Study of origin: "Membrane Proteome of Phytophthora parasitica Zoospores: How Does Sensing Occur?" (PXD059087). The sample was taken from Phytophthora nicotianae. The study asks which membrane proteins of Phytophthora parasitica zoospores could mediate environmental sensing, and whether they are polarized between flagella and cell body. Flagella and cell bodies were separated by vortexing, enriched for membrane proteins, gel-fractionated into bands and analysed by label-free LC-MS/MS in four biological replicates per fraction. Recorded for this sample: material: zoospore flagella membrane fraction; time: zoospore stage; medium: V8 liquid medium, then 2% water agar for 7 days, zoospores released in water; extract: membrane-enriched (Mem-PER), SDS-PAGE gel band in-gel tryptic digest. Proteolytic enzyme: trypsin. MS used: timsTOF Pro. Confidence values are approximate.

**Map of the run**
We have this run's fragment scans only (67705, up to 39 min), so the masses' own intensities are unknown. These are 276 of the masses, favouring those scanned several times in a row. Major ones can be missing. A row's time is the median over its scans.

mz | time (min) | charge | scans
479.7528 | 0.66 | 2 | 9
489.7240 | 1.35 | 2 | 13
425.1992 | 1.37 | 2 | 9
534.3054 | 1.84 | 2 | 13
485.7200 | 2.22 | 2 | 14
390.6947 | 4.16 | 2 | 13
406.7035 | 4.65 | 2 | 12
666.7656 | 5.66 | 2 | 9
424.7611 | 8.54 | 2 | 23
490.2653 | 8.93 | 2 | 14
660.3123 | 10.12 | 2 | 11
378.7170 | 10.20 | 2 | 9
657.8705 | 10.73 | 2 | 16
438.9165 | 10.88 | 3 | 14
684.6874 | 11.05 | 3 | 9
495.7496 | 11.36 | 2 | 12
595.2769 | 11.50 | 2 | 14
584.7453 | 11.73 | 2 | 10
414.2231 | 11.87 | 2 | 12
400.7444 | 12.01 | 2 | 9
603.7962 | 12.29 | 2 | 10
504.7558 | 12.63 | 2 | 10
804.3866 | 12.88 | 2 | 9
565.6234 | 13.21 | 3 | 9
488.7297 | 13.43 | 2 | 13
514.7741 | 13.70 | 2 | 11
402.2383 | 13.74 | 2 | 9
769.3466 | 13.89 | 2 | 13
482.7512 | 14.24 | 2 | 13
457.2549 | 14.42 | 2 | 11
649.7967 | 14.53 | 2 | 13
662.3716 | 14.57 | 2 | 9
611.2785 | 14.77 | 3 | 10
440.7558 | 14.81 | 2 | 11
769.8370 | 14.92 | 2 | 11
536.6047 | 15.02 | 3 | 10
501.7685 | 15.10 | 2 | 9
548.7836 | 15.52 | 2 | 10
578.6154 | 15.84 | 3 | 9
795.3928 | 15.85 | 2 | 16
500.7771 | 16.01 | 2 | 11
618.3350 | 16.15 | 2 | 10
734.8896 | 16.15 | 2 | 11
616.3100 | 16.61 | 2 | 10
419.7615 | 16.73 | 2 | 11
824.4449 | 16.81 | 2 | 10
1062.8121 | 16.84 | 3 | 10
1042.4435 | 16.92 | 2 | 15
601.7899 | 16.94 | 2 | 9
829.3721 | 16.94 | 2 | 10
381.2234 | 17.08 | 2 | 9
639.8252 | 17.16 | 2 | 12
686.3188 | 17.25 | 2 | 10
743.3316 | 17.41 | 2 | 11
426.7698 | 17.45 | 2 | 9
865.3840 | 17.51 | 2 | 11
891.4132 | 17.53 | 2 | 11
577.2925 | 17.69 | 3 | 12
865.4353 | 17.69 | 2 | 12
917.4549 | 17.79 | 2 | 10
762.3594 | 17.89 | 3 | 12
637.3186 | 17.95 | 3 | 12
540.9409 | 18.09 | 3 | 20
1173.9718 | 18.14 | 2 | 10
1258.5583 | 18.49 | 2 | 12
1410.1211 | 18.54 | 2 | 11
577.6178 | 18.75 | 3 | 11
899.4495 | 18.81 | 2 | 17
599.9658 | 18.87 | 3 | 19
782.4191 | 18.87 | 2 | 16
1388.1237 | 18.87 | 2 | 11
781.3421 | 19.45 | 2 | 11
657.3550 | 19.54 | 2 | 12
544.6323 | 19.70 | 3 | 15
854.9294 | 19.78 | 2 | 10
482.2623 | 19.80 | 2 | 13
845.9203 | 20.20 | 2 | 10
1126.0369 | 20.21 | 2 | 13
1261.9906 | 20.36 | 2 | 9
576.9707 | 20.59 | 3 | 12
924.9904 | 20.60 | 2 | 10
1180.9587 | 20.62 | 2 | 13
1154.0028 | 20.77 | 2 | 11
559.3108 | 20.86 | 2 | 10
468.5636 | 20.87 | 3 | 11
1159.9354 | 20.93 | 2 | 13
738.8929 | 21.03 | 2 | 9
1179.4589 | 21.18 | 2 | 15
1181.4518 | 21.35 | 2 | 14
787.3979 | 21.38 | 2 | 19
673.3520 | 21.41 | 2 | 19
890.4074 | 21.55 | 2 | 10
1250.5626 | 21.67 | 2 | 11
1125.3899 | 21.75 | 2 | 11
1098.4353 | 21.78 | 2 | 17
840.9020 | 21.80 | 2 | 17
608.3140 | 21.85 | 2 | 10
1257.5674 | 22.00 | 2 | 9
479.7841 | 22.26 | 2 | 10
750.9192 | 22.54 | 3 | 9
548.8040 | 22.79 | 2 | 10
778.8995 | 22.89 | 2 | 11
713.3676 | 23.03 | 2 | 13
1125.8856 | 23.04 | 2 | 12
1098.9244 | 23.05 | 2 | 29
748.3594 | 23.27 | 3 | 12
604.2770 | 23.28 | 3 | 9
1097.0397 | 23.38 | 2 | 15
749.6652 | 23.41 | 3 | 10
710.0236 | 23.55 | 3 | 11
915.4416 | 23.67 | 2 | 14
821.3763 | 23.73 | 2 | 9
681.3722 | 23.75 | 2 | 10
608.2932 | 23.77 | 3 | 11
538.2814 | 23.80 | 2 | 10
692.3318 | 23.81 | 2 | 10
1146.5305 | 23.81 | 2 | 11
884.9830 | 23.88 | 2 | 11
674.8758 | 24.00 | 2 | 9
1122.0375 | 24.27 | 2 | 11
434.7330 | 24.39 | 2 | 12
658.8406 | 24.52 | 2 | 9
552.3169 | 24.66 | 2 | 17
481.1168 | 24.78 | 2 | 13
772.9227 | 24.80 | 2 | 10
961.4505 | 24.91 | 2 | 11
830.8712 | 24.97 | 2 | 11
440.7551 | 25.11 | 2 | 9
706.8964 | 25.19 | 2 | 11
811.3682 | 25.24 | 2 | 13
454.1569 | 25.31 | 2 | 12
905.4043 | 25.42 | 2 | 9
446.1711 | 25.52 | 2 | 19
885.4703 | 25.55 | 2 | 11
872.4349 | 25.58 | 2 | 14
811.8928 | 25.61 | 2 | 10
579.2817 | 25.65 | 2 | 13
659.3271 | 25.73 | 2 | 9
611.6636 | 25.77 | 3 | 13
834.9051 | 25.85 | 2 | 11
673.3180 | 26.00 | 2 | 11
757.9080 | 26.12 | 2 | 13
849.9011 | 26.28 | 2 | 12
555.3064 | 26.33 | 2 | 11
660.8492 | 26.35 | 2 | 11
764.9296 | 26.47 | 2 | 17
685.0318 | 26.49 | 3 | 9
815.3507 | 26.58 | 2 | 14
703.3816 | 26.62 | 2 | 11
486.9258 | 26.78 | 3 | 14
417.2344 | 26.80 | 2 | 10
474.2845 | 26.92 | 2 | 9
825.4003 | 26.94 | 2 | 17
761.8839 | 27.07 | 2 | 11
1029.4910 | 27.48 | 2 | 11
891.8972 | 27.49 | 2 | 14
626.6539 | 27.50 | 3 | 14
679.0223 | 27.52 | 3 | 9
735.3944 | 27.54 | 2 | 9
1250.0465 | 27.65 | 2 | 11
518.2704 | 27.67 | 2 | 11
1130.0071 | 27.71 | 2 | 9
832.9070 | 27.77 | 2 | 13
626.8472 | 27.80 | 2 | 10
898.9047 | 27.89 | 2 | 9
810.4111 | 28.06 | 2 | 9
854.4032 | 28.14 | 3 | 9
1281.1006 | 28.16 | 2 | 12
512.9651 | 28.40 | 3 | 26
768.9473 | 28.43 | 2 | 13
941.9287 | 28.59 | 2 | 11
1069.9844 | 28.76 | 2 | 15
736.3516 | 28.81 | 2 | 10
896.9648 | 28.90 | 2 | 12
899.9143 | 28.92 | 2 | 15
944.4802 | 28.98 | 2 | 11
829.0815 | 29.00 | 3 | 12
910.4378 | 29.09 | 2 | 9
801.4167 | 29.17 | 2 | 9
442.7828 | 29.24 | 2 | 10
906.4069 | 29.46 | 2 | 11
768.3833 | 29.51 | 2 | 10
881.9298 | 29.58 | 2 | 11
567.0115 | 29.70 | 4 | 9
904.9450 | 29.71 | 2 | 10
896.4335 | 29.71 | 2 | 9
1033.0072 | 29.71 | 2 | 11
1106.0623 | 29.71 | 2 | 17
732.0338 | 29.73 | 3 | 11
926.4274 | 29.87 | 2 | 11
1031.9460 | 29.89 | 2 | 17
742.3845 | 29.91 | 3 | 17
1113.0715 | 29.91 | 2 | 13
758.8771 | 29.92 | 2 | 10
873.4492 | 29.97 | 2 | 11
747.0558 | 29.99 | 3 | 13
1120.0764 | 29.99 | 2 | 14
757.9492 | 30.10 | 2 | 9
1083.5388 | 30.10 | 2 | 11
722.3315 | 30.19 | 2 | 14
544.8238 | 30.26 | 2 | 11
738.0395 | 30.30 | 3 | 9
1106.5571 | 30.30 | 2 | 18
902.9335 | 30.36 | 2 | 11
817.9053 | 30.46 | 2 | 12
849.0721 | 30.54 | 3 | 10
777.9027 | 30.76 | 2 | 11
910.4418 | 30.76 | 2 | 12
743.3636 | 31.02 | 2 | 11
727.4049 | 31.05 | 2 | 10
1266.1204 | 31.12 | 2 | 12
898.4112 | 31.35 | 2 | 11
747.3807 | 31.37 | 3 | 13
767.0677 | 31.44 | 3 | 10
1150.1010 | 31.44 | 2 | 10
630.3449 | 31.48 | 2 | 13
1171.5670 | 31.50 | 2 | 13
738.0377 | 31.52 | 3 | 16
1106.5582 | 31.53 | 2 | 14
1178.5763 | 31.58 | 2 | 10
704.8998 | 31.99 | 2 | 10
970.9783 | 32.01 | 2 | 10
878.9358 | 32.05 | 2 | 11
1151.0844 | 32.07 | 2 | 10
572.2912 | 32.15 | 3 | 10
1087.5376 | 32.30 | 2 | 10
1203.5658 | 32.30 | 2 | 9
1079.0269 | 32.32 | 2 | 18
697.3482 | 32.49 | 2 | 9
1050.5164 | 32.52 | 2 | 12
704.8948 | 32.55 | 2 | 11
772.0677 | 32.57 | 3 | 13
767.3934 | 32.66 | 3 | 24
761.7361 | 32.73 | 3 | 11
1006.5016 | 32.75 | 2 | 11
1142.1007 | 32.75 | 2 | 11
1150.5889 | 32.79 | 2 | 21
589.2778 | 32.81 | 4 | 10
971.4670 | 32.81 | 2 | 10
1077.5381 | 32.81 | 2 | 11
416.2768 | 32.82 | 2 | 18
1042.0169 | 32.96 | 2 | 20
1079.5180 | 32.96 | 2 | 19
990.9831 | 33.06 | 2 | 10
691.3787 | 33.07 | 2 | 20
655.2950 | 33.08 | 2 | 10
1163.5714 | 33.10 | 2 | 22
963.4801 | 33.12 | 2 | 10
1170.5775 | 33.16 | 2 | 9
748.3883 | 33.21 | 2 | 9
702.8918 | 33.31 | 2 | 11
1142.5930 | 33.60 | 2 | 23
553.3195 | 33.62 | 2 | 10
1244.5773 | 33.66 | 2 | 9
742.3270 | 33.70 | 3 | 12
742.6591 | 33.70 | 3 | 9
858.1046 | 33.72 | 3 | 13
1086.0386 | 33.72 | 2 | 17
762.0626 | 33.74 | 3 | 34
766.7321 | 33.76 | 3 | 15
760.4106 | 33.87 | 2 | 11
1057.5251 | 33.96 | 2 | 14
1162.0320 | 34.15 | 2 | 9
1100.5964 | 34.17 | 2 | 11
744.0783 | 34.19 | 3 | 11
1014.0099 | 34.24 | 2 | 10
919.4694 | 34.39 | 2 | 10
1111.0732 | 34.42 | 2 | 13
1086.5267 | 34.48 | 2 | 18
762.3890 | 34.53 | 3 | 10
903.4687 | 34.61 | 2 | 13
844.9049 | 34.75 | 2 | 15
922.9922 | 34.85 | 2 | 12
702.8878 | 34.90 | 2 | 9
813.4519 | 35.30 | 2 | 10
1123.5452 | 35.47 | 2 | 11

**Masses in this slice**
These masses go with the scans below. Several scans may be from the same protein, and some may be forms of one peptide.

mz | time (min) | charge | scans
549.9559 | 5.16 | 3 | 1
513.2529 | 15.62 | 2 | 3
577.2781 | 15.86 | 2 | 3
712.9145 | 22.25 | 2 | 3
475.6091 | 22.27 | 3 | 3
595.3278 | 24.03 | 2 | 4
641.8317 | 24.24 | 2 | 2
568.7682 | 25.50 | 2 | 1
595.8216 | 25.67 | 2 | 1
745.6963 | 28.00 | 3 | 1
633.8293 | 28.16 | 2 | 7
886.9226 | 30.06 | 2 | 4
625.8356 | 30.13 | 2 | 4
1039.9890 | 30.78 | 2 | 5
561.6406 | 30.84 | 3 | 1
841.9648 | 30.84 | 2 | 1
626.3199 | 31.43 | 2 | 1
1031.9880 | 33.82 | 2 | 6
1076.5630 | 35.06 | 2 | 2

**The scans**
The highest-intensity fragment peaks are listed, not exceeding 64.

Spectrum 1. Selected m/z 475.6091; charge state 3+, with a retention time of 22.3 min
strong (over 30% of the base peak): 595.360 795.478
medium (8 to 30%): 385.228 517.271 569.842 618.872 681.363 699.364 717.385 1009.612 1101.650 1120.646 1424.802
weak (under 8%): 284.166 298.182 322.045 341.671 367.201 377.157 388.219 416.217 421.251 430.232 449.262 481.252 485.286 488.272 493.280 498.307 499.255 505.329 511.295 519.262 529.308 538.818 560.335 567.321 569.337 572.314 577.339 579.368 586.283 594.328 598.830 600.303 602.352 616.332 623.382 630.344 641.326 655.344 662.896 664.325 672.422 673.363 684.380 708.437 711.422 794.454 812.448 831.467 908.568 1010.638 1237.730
Annotated peaks:
  385.228 y3 +THK
  498.307 y4 +I
  595.360 y5 +P
  298.182 y5(2+)
  708.437 y6 +I
  795.478 y7 +S
  908.568 y8 +L
  1009.612 y9 +T
  569.337 y10(2+) +Q
  618.872 y11(2+) +V
  416.217 b4
  517.271 b5 +T
  630.344 b6 +L
  717.385 b7 +S
  577.339 y5-H2O
  1120.646 y10-NH3
  560.335 y10-H2O(2+)
  499.255 b5-H2O
  699.364 b7-H2O
  812.448 b8-H2O
  388.219 a4
  602.352 a6
  430.232 QTLS internal
Peptide call: TSVQTLSIPITHK
Confidence: 99%

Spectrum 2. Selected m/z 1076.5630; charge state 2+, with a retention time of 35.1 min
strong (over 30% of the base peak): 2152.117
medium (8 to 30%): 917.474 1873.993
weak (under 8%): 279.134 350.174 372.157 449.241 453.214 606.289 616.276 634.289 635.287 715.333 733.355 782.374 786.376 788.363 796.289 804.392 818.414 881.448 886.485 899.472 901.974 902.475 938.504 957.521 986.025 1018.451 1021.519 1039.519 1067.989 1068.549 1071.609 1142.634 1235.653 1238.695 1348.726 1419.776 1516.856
Annotated peaks:
  279.134 y2 +PY
  350.174 y3 +A
  449.241 y4 +V
  902.475 y8
  1039.519 y9 +H
  1235.653 y11 +PV
  1348.726 y12 +L
  1419.776 y13 +A
  372.157 b3 +EQN
  634.289 b5 +VY
  733.355 b6 +V
  804.392 b7 +A
  917.474 b8 +L
  901.974 b16(2+)
  1873.993 b17 +A
  986.025 b18(2+) +P
  1021.519 y9-H2O
  453.214 b4-H2O
  616.276 b5-H2O
  715.333 b6-H2O
  786.376 b7-H2O
  899.472 b8-H2O
  606.289 a5
  2152.117 p
Peptide call: EQNVYVALPVHPEVQVAPY
Confidence: 99%

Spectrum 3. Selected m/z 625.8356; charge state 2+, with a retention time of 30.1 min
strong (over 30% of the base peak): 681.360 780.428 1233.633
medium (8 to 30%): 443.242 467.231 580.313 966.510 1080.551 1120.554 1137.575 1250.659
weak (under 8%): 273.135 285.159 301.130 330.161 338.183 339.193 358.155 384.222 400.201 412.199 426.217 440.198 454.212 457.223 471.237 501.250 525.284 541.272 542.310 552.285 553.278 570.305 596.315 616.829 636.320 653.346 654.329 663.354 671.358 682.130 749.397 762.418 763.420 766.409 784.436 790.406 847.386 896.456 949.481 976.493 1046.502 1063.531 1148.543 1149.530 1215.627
Annotated peaks:
  338.183 y2 +YR
  467.231 y3 +E
  580.313 y4 +L
  681.360 y5 +T
  780.428 y6 +V
  966.510 y7 +W
  1080.551 y8 +N
  1137.575 y9 +G
  285.159 b3 +IGN
  471.237 b4 +W
  570.305 b5 +V
  671.358 b6 +T
  784.436 b7 +L
  663.354 y5-H2O
  762.418 y6-H2O
  949.481 y7-NH3
  1063.531 y8-NH3
  1120.554 y9-NH3
  454.212 b4-NH3
  553.278 b5-NH3
  653.346 b6-H2O
  654.329 b6-NH3
  896.456 b8-NH3
  443.242 a4
  542.310 a5
  616.829 p-H2O(2+)
  1250.659 p
  273.135 NW-CO internal
  301.130 NW internal
  358.155 GNW internal
  400.201 NWV internal
  457.223 GNWV internal
  501.250 NWVT internal
Peptide call: IGNWVTLEYR
Confidence: 99%

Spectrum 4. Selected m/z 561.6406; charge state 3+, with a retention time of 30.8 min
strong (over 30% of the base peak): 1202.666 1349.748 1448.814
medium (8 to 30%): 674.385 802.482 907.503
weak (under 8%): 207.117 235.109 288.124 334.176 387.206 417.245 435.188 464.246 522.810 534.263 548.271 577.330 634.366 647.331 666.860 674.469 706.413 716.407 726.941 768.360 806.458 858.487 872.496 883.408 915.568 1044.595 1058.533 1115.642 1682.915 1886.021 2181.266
Annotated peaks:
  464.246 y4
  577.330 y5 +L
  674.385 y6 +P
  802.482 y7 +K
  915.568 y8 +L
  1044.595 y9 +E
  522.810 y9(2+)
  1115.642 y10 +A
  1202.666 y11 +S
  1349.748 y12 +F
  1448.814 y13 +V
  235.109 b2 +SF
  334.176 b3 +V
  768.360 b7
  666.860 y12-NH3(2+)
  716.407 y13-NH3(2+)
  1682.915 p
  435.188 FSAE internal
Peptide call: SFVFSAELKPLSTTR
Confidence: 99%

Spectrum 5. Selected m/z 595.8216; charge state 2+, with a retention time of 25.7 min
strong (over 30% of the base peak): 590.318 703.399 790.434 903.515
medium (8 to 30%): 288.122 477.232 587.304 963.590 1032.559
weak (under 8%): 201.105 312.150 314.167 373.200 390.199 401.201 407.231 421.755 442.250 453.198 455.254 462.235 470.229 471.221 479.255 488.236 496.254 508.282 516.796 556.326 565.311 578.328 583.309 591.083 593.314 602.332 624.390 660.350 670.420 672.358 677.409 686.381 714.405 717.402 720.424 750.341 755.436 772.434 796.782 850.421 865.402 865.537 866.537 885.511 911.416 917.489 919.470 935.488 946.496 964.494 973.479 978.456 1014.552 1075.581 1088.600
Annotated peaks:
  390.199 y4
  477.232 y5 +S
  590.318 y6 +L
  703.399 y7 +L
  790.434 y8 +S
  903.515 y9 +L
  1032.559 y10 +E
  288.122 b3 +SAE
  401.201 b4 +L
  488.236 b5 +S
  714.405 b7 +LL
  973.479 b10 +SGN(deam)
  885.511 y9-H2O
  1014.552 y10-H2O
  470.229 b5-H2O
  583.309 b6-H2O
  587.304 p-NH3(2+)
Peptide call: SAELSLLSGN(deam)AK
Confidence: 95%

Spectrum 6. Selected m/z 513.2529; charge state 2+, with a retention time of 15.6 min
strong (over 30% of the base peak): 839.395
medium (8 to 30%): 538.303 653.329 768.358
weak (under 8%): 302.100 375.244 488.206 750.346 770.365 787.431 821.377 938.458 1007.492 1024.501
Annotated peaks:
  538.303 y4
  653.329 y5 +D
  768.358 y6 +D
  839.395 y7 +A
  938.458 y8 +V
  488.206 b5
  750.346 y6-H2O
  821.377 y7-H2O
  302.100 ADD internal
Peptide call: SVADDYSLR
Confidence: 99%

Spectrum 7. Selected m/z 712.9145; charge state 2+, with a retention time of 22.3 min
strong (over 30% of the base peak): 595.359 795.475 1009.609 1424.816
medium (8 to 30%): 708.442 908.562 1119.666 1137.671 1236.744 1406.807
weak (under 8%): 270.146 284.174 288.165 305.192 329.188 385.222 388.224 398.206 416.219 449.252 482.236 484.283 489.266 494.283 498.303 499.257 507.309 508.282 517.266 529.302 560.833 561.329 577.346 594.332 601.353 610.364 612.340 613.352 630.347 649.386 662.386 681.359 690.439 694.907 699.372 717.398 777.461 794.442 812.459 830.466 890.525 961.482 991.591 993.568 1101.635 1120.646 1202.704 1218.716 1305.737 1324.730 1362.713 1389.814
The same neutral mass as scan 1, in a different charge state and at about the same time. The peaks in common include that scan's b6, y3, y4, y5, y6, y7, y8 and y9.
Annotated peaks:
  284.174 y2 +HK
  385.222 y3 +T
  498.303 y4 +I
  595.359 y5 +P
  708.442 y6 +I
  795.475 y7 +S
  908.562 y8 +L
  1009.609 y9 +T
  1137.671 y10 +Q
  1236.744 y11 +V
  662.386 y12(2+) +S
  416.219 b4
  517.266 b5 +T
  630.347 b6 +L
  830.466 b8 +SI
  577.346 y5-H2O
  690.439 y6-H2O
  777.461 y7-H2O
  991.591 y9-H2O
  1119.666 y10-H2O
  1120.646 y10-NH3
  560.833 y10-NH3(2+)
  1218.716 y11-H2O
  610.364 y11-NH3(2+)
  270.146 b3-H2O
  398.206 b4-H2O
  499.257 b5-H2O
  612.340 b6-H2O
  699.372 b7-H2O
  812.459 b8-H2O
  388.224 a4
  489.266 a5
  1424.816 p
  449.252 PITH internal
Peptide call: TSVQTLSIPITHK
Confidence: 99%

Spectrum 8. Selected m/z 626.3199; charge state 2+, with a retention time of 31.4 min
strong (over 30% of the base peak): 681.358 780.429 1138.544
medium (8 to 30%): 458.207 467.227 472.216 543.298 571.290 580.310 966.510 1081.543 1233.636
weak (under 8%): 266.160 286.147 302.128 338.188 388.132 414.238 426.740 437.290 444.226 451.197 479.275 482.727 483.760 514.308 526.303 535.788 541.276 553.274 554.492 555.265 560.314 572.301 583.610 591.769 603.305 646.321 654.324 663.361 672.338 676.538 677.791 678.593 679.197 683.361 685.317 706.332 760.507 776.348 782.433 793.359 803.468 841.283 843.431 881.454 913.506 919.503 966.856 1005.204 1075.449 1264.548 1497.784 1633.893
Against scan 3, the neutral mass is about 0.97 Da heavier. Shared peaks include that scan's y2, y3, y4, y5, y6 and y7. Moved by the same mass: scan 3's b4 to 472.216, b6 to 672.338, y8 to 1081.543, y9 to 1138.544.
Annotated peaks:
  338.188 y2 +YR
  467.227 y3 +E
  580.310 y4 +L
  681.358 y5 +T
  780.429 y6 +V
  966.510 y7 +W
  483.760 y7(2+)
  1081.543 y8 +N(deam)
  541.276 y8(2+)
  1138.544 y9 +G
  472.216 b4
  571.290 b5 +V
  672.338 b6 +T
  553.274 b5-H2O
  654.324 b6-H2O
  444.226 a4
  543.298 a5
  458.207 GN(deam)WV internal
Peptide call: IGN(deam)WVTLEYR
Confidence: 99%

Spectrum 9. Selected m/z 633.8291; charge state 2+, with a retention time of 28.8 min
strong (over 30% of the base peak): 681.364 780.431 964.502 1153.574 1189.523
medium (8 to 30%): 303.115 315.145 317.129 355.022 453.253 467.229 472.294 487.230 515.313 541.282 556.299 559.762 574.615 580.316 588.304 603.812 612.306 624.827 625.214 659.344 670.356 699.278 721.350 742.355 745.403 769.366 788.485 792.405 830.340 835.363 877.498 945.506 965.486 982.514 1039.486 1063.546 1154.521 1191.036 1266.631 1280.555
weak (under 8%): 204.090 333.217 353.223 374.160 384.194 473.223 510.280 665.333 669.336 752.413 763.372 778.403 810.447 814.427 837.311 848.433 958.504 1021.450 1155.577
Relative to scan 3, the neutral mass is about 15.99 Da heavier. The peaks in common include that scan's y3, y4, y5 and y6. Moved by the same mass: scan 3's b4 to 487.230, y7 to 982.514, y9 to 1153.574.
Annotated peaks:
  467.229 y3 +EYR
  580.316 y4 +L
  681.364 y5 +T
  780.431 y6 +V
  982.514 y7 +W(ox)
  1153.574 y9 +GN
  487.230 b4
  964.502 y7-H2O
  965.486 y7-NH3
  669.336 b6-H2O
  624.827 p-H2O(2+)
Peptide call: IGNW(ox)VTLEYR
Confidence: 90%

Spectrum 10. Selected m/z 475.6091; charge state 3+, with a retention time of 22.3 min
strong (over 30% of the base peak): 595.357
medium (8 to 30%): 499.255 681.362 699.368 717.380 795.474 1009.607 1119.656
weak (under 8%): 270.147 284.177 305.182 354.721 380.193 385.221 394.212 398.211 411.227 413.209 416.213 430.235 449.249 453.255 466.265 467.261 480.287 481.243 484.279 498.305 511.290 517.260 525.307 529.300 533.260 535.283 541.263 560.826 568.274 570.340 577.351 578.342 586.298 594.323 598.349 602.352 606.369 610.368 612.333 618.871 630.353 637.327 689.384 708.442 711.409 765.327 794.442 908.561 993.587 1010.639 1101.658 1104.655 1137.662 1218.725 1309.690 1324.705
Same precursor as scan 1 and at about the same time. The peaks in common include that scan's y3, y4, y5, y6, y7, y8, y9 and y11(2+).
Annotated peaks:
  385.221 y3 +THK
  498.305 y4 +I
  595.357 y5 +P
  708.442 y6 +I
  354.721 y6(2+)
  795.474 y7 +S
  908.561 y8 +L
  1009.607 y9 +T
  1137.662 y10 +Q
  618.871 y11(2+) +V
  416.213 b4
  517.260 b5 +T
  630.353 b6 +L
  717.380 b7 +S
  577.351 y5-H2O
  1119.656 y10-H2O
  560.826 y10-NH3(2+)
  1218.725 y11-H2O
  270.147 b3-H2O
  499.255 b5-H2O
  612.333 b6-H2O
  699.368 b7-H2O
  602.352 a6
  689.384 a7
  449.249 PITH internal
Peptide call: TSVQTLSIPITHK
Confidence: 99%

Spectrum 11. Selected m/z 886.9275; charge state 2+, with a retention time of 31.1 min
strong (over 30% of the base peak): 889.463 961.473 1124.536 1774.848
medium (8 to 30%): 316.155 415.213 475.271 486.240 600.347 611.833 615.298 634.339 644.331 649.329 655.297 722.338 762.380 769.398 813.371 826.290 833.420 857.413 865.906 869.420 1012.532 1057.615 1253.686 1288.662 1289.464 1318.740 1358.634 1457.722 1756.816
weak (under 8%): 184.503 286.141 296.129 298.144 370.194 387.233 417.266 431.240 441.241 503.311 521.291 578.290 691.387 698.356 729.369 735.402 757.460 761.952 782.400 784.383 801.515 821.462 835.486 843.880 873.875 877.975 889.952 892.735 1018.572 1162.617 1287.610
Annotated peaks:
  615.298 y6
  762.380 y7 +F
  833.420 y8 +A
  961.473 y9 +Q
  1124.536 y10 +Y
  1287.610 y11 +Y
  1358.634 y12 +A
  1457.722 y13 +V
  729.369 y13(2+)
  316.155 b3 +SLD
  415.213 b4 +V
  649.329 b6 +AY
  298.144 b3-H2O
  286.141 DVA internal
Peptide call: SLDVAYYQAFQADGPK
Confidence: 99%

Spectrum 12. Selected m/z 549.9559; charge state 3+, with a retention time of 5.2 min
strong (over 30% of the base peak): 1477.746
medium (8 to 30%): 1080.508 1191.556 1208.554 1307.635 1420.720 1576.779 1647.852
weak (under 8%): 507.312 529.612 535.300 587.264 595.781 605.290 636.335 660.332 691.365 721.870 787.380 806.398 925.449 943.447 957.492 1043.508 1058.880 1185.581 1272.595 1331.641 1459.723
Annotated peaks:
  691.365 y7
  806.398 y8 +D
  943.447 y9 +H
  1080.508 y10 +H
  1208.554 y11 +Q
  1307.635 y12 +V
  1420.720 y13 +L
  1477.746 y14 +G
  957.492 b9
  636.335 b13(2+)
  925.449 y9-H2O
  1191.556 y11-NH3
  595.781 y11-H2O(2+)
  1459.723 y14-H2O
  1647.852 p
Peptide call: AVGLVQHHDGLSGTEK
Confidence: 99%

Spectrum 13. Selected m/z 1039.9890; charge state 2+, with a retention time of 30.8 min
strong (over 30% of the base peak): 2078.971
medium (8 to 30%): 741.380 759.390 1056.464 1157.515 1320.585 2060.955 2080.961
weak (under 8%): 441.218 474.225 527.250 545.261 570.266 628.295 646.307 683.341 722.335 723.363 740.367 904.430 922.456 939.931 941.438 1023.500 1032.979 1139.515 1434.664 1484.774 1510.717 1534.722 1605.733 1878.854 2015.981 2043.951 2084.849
Annotated peaks:
  441.218 y3 +FM(ox)K
  570.266 y4 +E
  683.341 y5 +L
  740.367 y6 +G
  941.438 y8 +SN
  1056.464 y9 +D
  1157.515 y10 +T
  1320.585 y11 +Y
  1534.722 y13 +TL
  1605.733 y14 +A
  1878.854 y17 +ASD
  939.931 y17(2+)
  474.225 b5
  545.261 b6 +A
  646.307 b7 +T
  759.390 b8 +L
  922.456 b9 +Y
  1023.500 b10 +T
  1139.515 y10-H2O
  527.250 b6-H2O
  628.295 b7-H2O
  741.380 b8-H2O
  904.430 b9-H2O
  2078.971 p
Peptide call: SIASDATLYTDSNGLEFM(ox)K
Confidence: 99%

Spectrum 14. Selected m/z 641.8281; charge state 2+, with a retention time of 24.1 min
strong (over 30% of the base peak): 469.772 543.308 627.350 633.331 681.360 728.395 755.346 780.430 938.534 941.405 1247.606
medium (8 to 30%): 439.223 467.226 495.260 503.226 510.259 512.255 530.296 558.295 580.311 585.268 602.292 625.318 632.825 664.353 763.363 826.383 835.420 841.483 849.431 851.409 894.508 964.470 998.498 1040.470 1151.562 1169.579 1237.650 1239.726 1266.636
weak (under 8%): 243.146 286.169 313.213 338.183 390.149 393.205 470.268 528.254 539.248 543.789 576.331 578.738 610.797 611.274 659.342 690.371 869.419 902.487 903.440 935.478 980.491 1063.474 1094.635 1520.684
Relative to scan 3, the neutral mass is about 31.98 Da heavier. Shared peaks include scan 3's y2, y3, y4, y5 and y6. Moved by the same mass: that scan's b4 to 503.226, b5 to 602.292, y7 to 998.498.
Annotated peaks:
  338.183 y2 +YR
  467.226 y3 +E
  580.311 y4 +L
  681.360 y5 +T
  780.430 y6 +V
  998.498 y7 +W(diox)
  503.226 b4
  602.292 b5 +V
  980.491 y7-H2O
  1151.562 y9-H2O
  585.268 b5-NH3
  632.825 p-H2O(2+)
Peptide call: IGNW(diox)VTLEYR
Confidence: 90%

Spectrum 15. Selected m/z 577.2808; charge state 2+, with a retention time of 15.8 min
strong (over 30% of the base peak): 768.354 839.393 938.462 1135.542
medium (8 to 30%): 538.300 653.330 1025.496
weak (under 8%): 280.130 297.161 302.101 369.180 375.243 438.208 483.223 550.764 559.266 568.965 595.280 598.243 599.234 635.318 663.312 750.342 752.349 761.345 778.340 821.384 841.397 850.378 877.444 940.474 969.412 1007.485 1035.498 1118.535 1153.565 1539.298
Against scan 6, this peptide measures about 128.06 Da heavier. The peaks in common include that scan's y4, y5, y6, y7 and y8.
Annotated peaks:
  538.300 y4
  653.330 y5 +D
  768.354 y6 +D
  839.393 y7 +A
  938.462 y8 +V
  1025.496 y9 +S
  635.318 y5-H2O
  750.342 y6-H2O
  821.384 y7-H2O
  1007.485 y9-H2O
  297.161 b3-H2O
  369.180 b4-NH3
  483.223 b5-H2O
  598.243 b6-H2O
  599.234 b6-NH3
  302.101 ADD internal
Peptide call: QSVADDYSLR
Confidence: 99%

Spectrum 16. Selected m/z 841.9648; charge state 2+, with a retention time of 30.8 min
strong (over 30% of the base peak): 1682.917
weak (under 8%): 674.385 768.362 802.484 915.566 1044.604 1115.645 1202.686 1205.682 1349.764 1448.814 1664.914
The same neutral mass as scan 4, in a different charge state and at about the same time. Shared peaks include that scan's y6, y7, y8, y9, y10, y11, y12 and y13.
Annotated peaks:
  674.385 y6
  802.484 y7 +K
  915.566 y8 +L
  1044.604 y9 +E
  1115.645 y10 +A
  1202.686 y11 +S
  1349.764 y12 +F
  1448.814 y13 +V
  768.362 b7
  1682.917 p
Peptide call: SFVFSAELKPLSTTR
Confidence: 99%

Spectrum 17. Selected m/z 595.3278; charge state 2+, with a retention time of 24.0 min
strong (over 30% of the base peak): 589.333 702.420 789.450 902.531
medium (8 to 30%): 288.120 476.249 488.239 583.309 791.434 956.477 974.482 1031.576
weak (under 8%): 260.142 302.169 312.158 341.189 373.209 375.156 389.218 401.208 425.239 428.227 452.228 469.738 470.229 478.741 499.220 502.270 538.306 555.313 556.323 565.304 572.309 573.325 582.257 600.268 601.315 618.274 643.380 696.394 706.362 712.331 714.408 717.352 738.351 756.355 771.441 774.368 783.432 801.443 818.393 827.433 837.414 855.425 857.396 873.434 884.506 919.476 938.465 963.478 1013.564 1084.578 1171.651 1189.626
Against scan 5, this peptide measures about 0.99 Da lighter. Shared peaks include that scan's b3, b4, b5 and b7. Shifted by that mass: that scan's y4 to 389.218, y5 to 476.249, y6 to 589.333, y7 to 702.420, y8 to 789.450.
Annotated peaks:
  389.218 y4
  476.249 y5 +S
  589.333 y6 +L
  702.420 y7 +L
  789.450 y8 +S
  902.531 y9 +L
  1031.576 y10 +E
  288.120 b3 +SAE
  401.208 b4 +L
  488.239 b5 +S
  601.315 b6 +L
  714.408 b7 +L
  801.443 b8 +S
  572.309 y6-NH3
  771.441 y8-H2O
  1013.564 y10-H2O
  470.229 b5-H2O
  583.309 b6-H2O
  696.394 b7-H2O
  783.432 b8-H2O
  373.209 a4
  573.325 a6
Peptide call: SAELSLLSGNAK
Confidence: 99%

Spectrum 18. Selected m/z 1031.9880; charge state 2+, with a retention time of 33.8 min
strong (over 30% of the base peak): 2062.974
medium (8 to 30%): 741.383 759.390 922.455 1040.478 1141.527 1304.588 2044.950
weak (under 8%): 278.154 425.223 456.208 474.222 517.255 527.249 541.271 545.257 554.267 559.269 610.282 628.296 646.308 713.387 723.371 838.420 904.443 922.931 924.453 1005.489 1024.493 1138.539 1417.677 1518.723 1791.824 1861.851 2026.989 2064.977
Compared with scan 13, the neutral mass is about 16.00 Da lighter. The peaks in common include scan 13's b5, b6, b7, b8 and b9. Shifted by that mass: that scan's y3 to 425.223, y4 to 554.267, y9 to 1040.478, y10 to 1141.527, y11 to 1304.588.
Annotated peaks:
  278.154 y2 +MK
  425.223 y3 +F
  554.267 y4 +E
  838.420 y7 +NGL
  1040.478 y9 +DS
  1141.527 y10 +T
  1304.588 y11 +Y
  1417.677 y12 +L
  1518.723 y13 +T
  1791.824 y16 +SDA
  474.222 b5
  545.257 b6 +A
  646.308 b7 +T
  759.390 b8 +L
  922.455 b9 +Y
  1138.539 b11 +TD
  922.931 y17-H2O(2+)
  456.208 b5-H2O
  527.249 b6-H2O
  628.296 b7-H2O
  741.383 b8-H2O
  904.443 b9-H2O
  1005.489 b10-H2O
  2062.974 p
Peptide call: SIASDATLYTDSNGLEFMK
Confidence: 99%

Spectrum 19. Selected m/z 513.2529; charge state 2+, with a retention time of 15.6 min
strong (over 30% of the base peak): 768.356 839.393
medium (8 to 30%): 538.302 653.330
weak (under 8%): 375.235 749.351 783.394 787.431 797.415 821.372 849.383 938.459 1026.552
Same precursor as scan 6 and at about the same time. The peaks in common include scan 6's y4, y5, y6, y7 and y8.
Annotated peaks:
  375.235 y3 +SLR
  538.302 y4 +Y
  653.330 y5 +D
  768.356 y6 +D
  839.393 y7 +A
  938.459 y8 +V
  821.372 y7-H2O
Peptide call: SVADDYSLR
Confidence: 99%

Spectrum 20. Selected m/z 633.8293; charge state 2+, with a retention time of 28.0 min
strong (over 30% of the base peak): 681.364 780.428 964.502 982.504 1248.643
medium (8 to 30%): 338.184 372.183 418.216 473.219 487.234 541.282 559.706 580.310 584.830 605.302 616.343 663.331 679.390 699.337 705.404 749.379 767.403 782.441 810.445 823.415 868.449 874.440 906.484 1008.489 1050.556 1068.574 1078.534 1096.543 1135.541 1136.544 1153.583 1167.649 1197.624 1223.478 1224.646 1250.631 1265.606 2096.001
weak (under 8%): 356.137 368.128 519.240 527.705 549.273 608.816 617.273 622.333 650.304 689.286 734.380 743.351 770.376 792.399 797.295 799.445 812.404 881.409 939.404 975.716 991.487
Same precursor as scan 9. The peaks in common include that scan's b4, y4, y5, y6, y7 and y9.
Annotated peaks:
  338.184 y2 +YR
  580.310 y4 +LE
  681.364 y5 +T
  780.428 y6 +V
  982.504 y7 +W(ox)
  1096.543 y8 +N
  1153.583 y9 +G
  487.234 b4
  964.502 y7-H2O
  1078.534 y8-H2O
  1135.541 y9-H2O
  1136.544 y9-NH3
  473.219 GNW(ox)V internal
Peptide call: IGNW(ox)VTLEYR
Confidence: 90%

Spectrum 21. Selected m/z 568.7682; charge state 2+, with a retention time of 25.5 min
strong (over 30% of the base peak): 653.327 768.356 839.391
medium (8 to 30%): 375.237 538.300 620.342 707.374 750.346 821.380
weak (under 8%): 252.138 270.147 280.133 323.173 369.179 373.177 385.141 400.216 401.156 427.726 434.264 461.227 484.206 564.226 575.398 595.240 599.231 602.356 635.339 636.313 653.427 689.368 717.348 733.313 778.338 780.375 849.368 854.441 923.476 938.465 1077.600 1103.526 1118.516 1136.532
Relative to scan 15, the neutral mass is about 17.03 Da lighter. The peaks in common include scan 15's y4, y5, y6, y7 and y8.
Annotated peaks:
  375.237 y3 +SLR
  538.300 y4 +Y
  653.327 y5 +D
  768.356 y6 +D
  839.391 y7 +A
  938.465 y8 +V
  369.179 b4
  484.206 b5 +D
  599.231 b6 +D
  750.346 y6-H2O
  821.380 y7-H2O
  461.227 y8-NH3(2+)
  280.133 b3-H2O
  270.147 a3
  1136.532 p
Peptide call: (pyro)-QSVADDYSLR
Confidence: 99%

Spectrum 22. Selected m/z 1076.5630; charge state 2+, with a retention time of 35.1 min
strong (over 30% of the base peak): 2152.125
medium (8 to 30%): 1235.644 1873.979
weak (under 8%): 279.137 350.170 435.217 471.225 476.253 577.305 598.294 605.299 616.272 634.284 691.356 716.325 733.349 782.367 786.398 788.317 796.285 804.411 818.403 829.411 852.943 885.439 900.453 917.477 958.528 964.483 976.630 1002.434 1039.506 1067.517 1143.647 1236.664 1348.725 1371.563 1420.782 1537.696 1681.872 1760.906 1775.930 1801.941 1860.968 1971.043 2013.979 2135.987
The same precursor as scan 2 and at about the same time. Recurring here: that scan's b6, b8, b17, y2, y3, y9, y11 and y12.
Annotated peaks:
  279.137 y2 +PY
  350.170 y3 +A
  577.305 y5 +QV
  1039.506 y9
  1235.644 y11 +PV
  1348.725 y12 +L
  1681.872 y15 +YVA
  471.225 b4
  634.284 b5 +Y
  733.349 b6 +V
  917.477 b8 +AL
  1873.979 b17
  1971.043 b18 +P
  885.439 y8-NH3
  616.272 b5-H2O
  716.325 b6-NH3
  900.453 b8-NH3
  476.253 NVYV internal
Peptide call: EQNVYVALPVHPEVQVAPY
Confidence: 99%

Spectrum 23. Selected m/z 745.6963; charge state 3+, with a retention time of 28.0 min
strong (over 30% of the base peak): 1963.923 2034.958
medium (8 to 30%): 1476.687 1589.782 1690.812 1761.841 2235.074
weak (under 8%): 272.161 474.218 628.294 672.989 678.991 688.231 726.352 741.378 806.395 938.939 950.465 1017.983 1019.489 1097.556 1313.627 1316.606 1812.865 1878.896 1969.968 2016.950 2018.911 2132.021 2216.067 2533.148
Relative to scan 13, this peptide measures about 156.10 Da heavier. The peaks in common include scan 13's b5. Moved by the same mass: scan 13's y8 to 1097.556 (y9 here), y10 to 1313.627 (y11 here), y11 to 1476.687 (y12 here), y13 to 1690.812 (y14 here), y14 to 1761.841 (y15 here).
Annotated peaks:
  726.352 y5
  1097.556 y9
  1313.627 y11 +TD
  1476.687 y12 +Y
  1589.782 y13 +L
  1690.812 y14 +T
  1761.841 y15 +A
  938.939 y16(2+) +D
  1963.923 y17 +S
  2034.958 y18 +A
  1017.983 y18(2+)
  678.991 y18(3+)
  272.161 b3 +SIA
  474.218 b5 +SD
  2016.950 y18-H2O
  628.294 b7-H2O
  741.378 b8-H2O
  2235.074 p
Peptide call: SIASDATLYTDSNGLEFM(ox)KR
Confidence: 99%

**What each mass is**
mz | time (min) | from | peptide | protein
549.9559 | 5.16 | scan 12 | AVGLVQHHDGLSGTEK | Alpha-mannosidase (W2L8Z6)
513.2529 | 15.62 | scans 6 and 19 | SVADDYSLR | Alpha-mannosidase (W2L8Z6)
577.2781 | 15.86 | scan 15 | QSVADDYSLR | Alpha-mannosidase (W2L8Z6)
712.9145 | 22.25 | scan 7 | TSVQTLSIPITHK | Alpha-mannosidase (W2L8Z6)
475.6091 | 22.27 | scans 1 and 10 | TSVQTLSIPITHK | Alpha-mannosidase (W2L8Z6)
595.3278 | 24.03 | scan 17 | SAELSLLSGNAK | Alpha-mannosidase (W2L8Z6)
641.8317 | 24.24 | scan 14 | IGNW(diox)VTLEYR | Alpha-mannosidase (W2L8Z6)
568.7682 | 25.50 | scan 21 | (pyro)-QSVADDYSLR | Alpha-mannosidase (W2L8Z6)
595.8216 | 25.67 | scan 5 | SAELSLLSGN(deam)AK | Alpha-mannosidase (W2L8Z6)
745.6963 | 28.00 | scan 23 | SIASDATLYTDSNGLEFM(ox)KR | Alpha-mannosidase (W2L8Z6)
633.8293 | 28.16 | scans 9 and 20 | IGNW(ox)VTLEYR | Alpha-mannosidase (W2L8Z6)
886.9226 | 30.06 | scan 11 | SLDVAYYQAFQADGPK | Alpha-mannosidase (W2L8Z6)
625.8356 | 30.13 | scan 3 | IGNWVTLEYR | Alpha-mannosidase (W2L8Z6)
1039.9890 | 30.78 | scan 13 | SIASDATLYTDSNGLEFM(ox)K | Alpha-mannosidase (W2L8Z6)
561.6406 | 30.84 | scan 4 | SFVFSAELKPLSTTR | Alpha-mannosidase (W2L8Z6)
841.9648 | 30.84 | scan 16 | SFVFSAELKPLSTTR | Alpha-mannosidase (W2L8Z6)
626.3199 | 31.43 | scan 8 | IGN(deam)WVTLEYR | Alpha-mannosidase (W2L8Z6)
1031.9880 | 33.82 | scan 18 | SIASDATLYTDSNGLEFMK | Alpha-mannosidase (W2L8Z6)
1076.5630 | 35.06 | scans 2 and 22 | EQNVYVALPVHPEVQVAPY | Alpha-mannosidase (W2L8Z6)

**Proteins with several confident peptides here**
- Scans 1, 2, 3, 4, 5, 6, 7, 8, 9, 10, 11, 12, 13, 14, 15, 16, 17, 18, 19, 20, 21, 22 and 23: 11 peptides of Alpha-mannosidase (L917_08049, W2L8Z6). These scans cover residues 417-442, 498-522, 525-558, 616-631, 681-690 and 726-745 of its 1043 residues.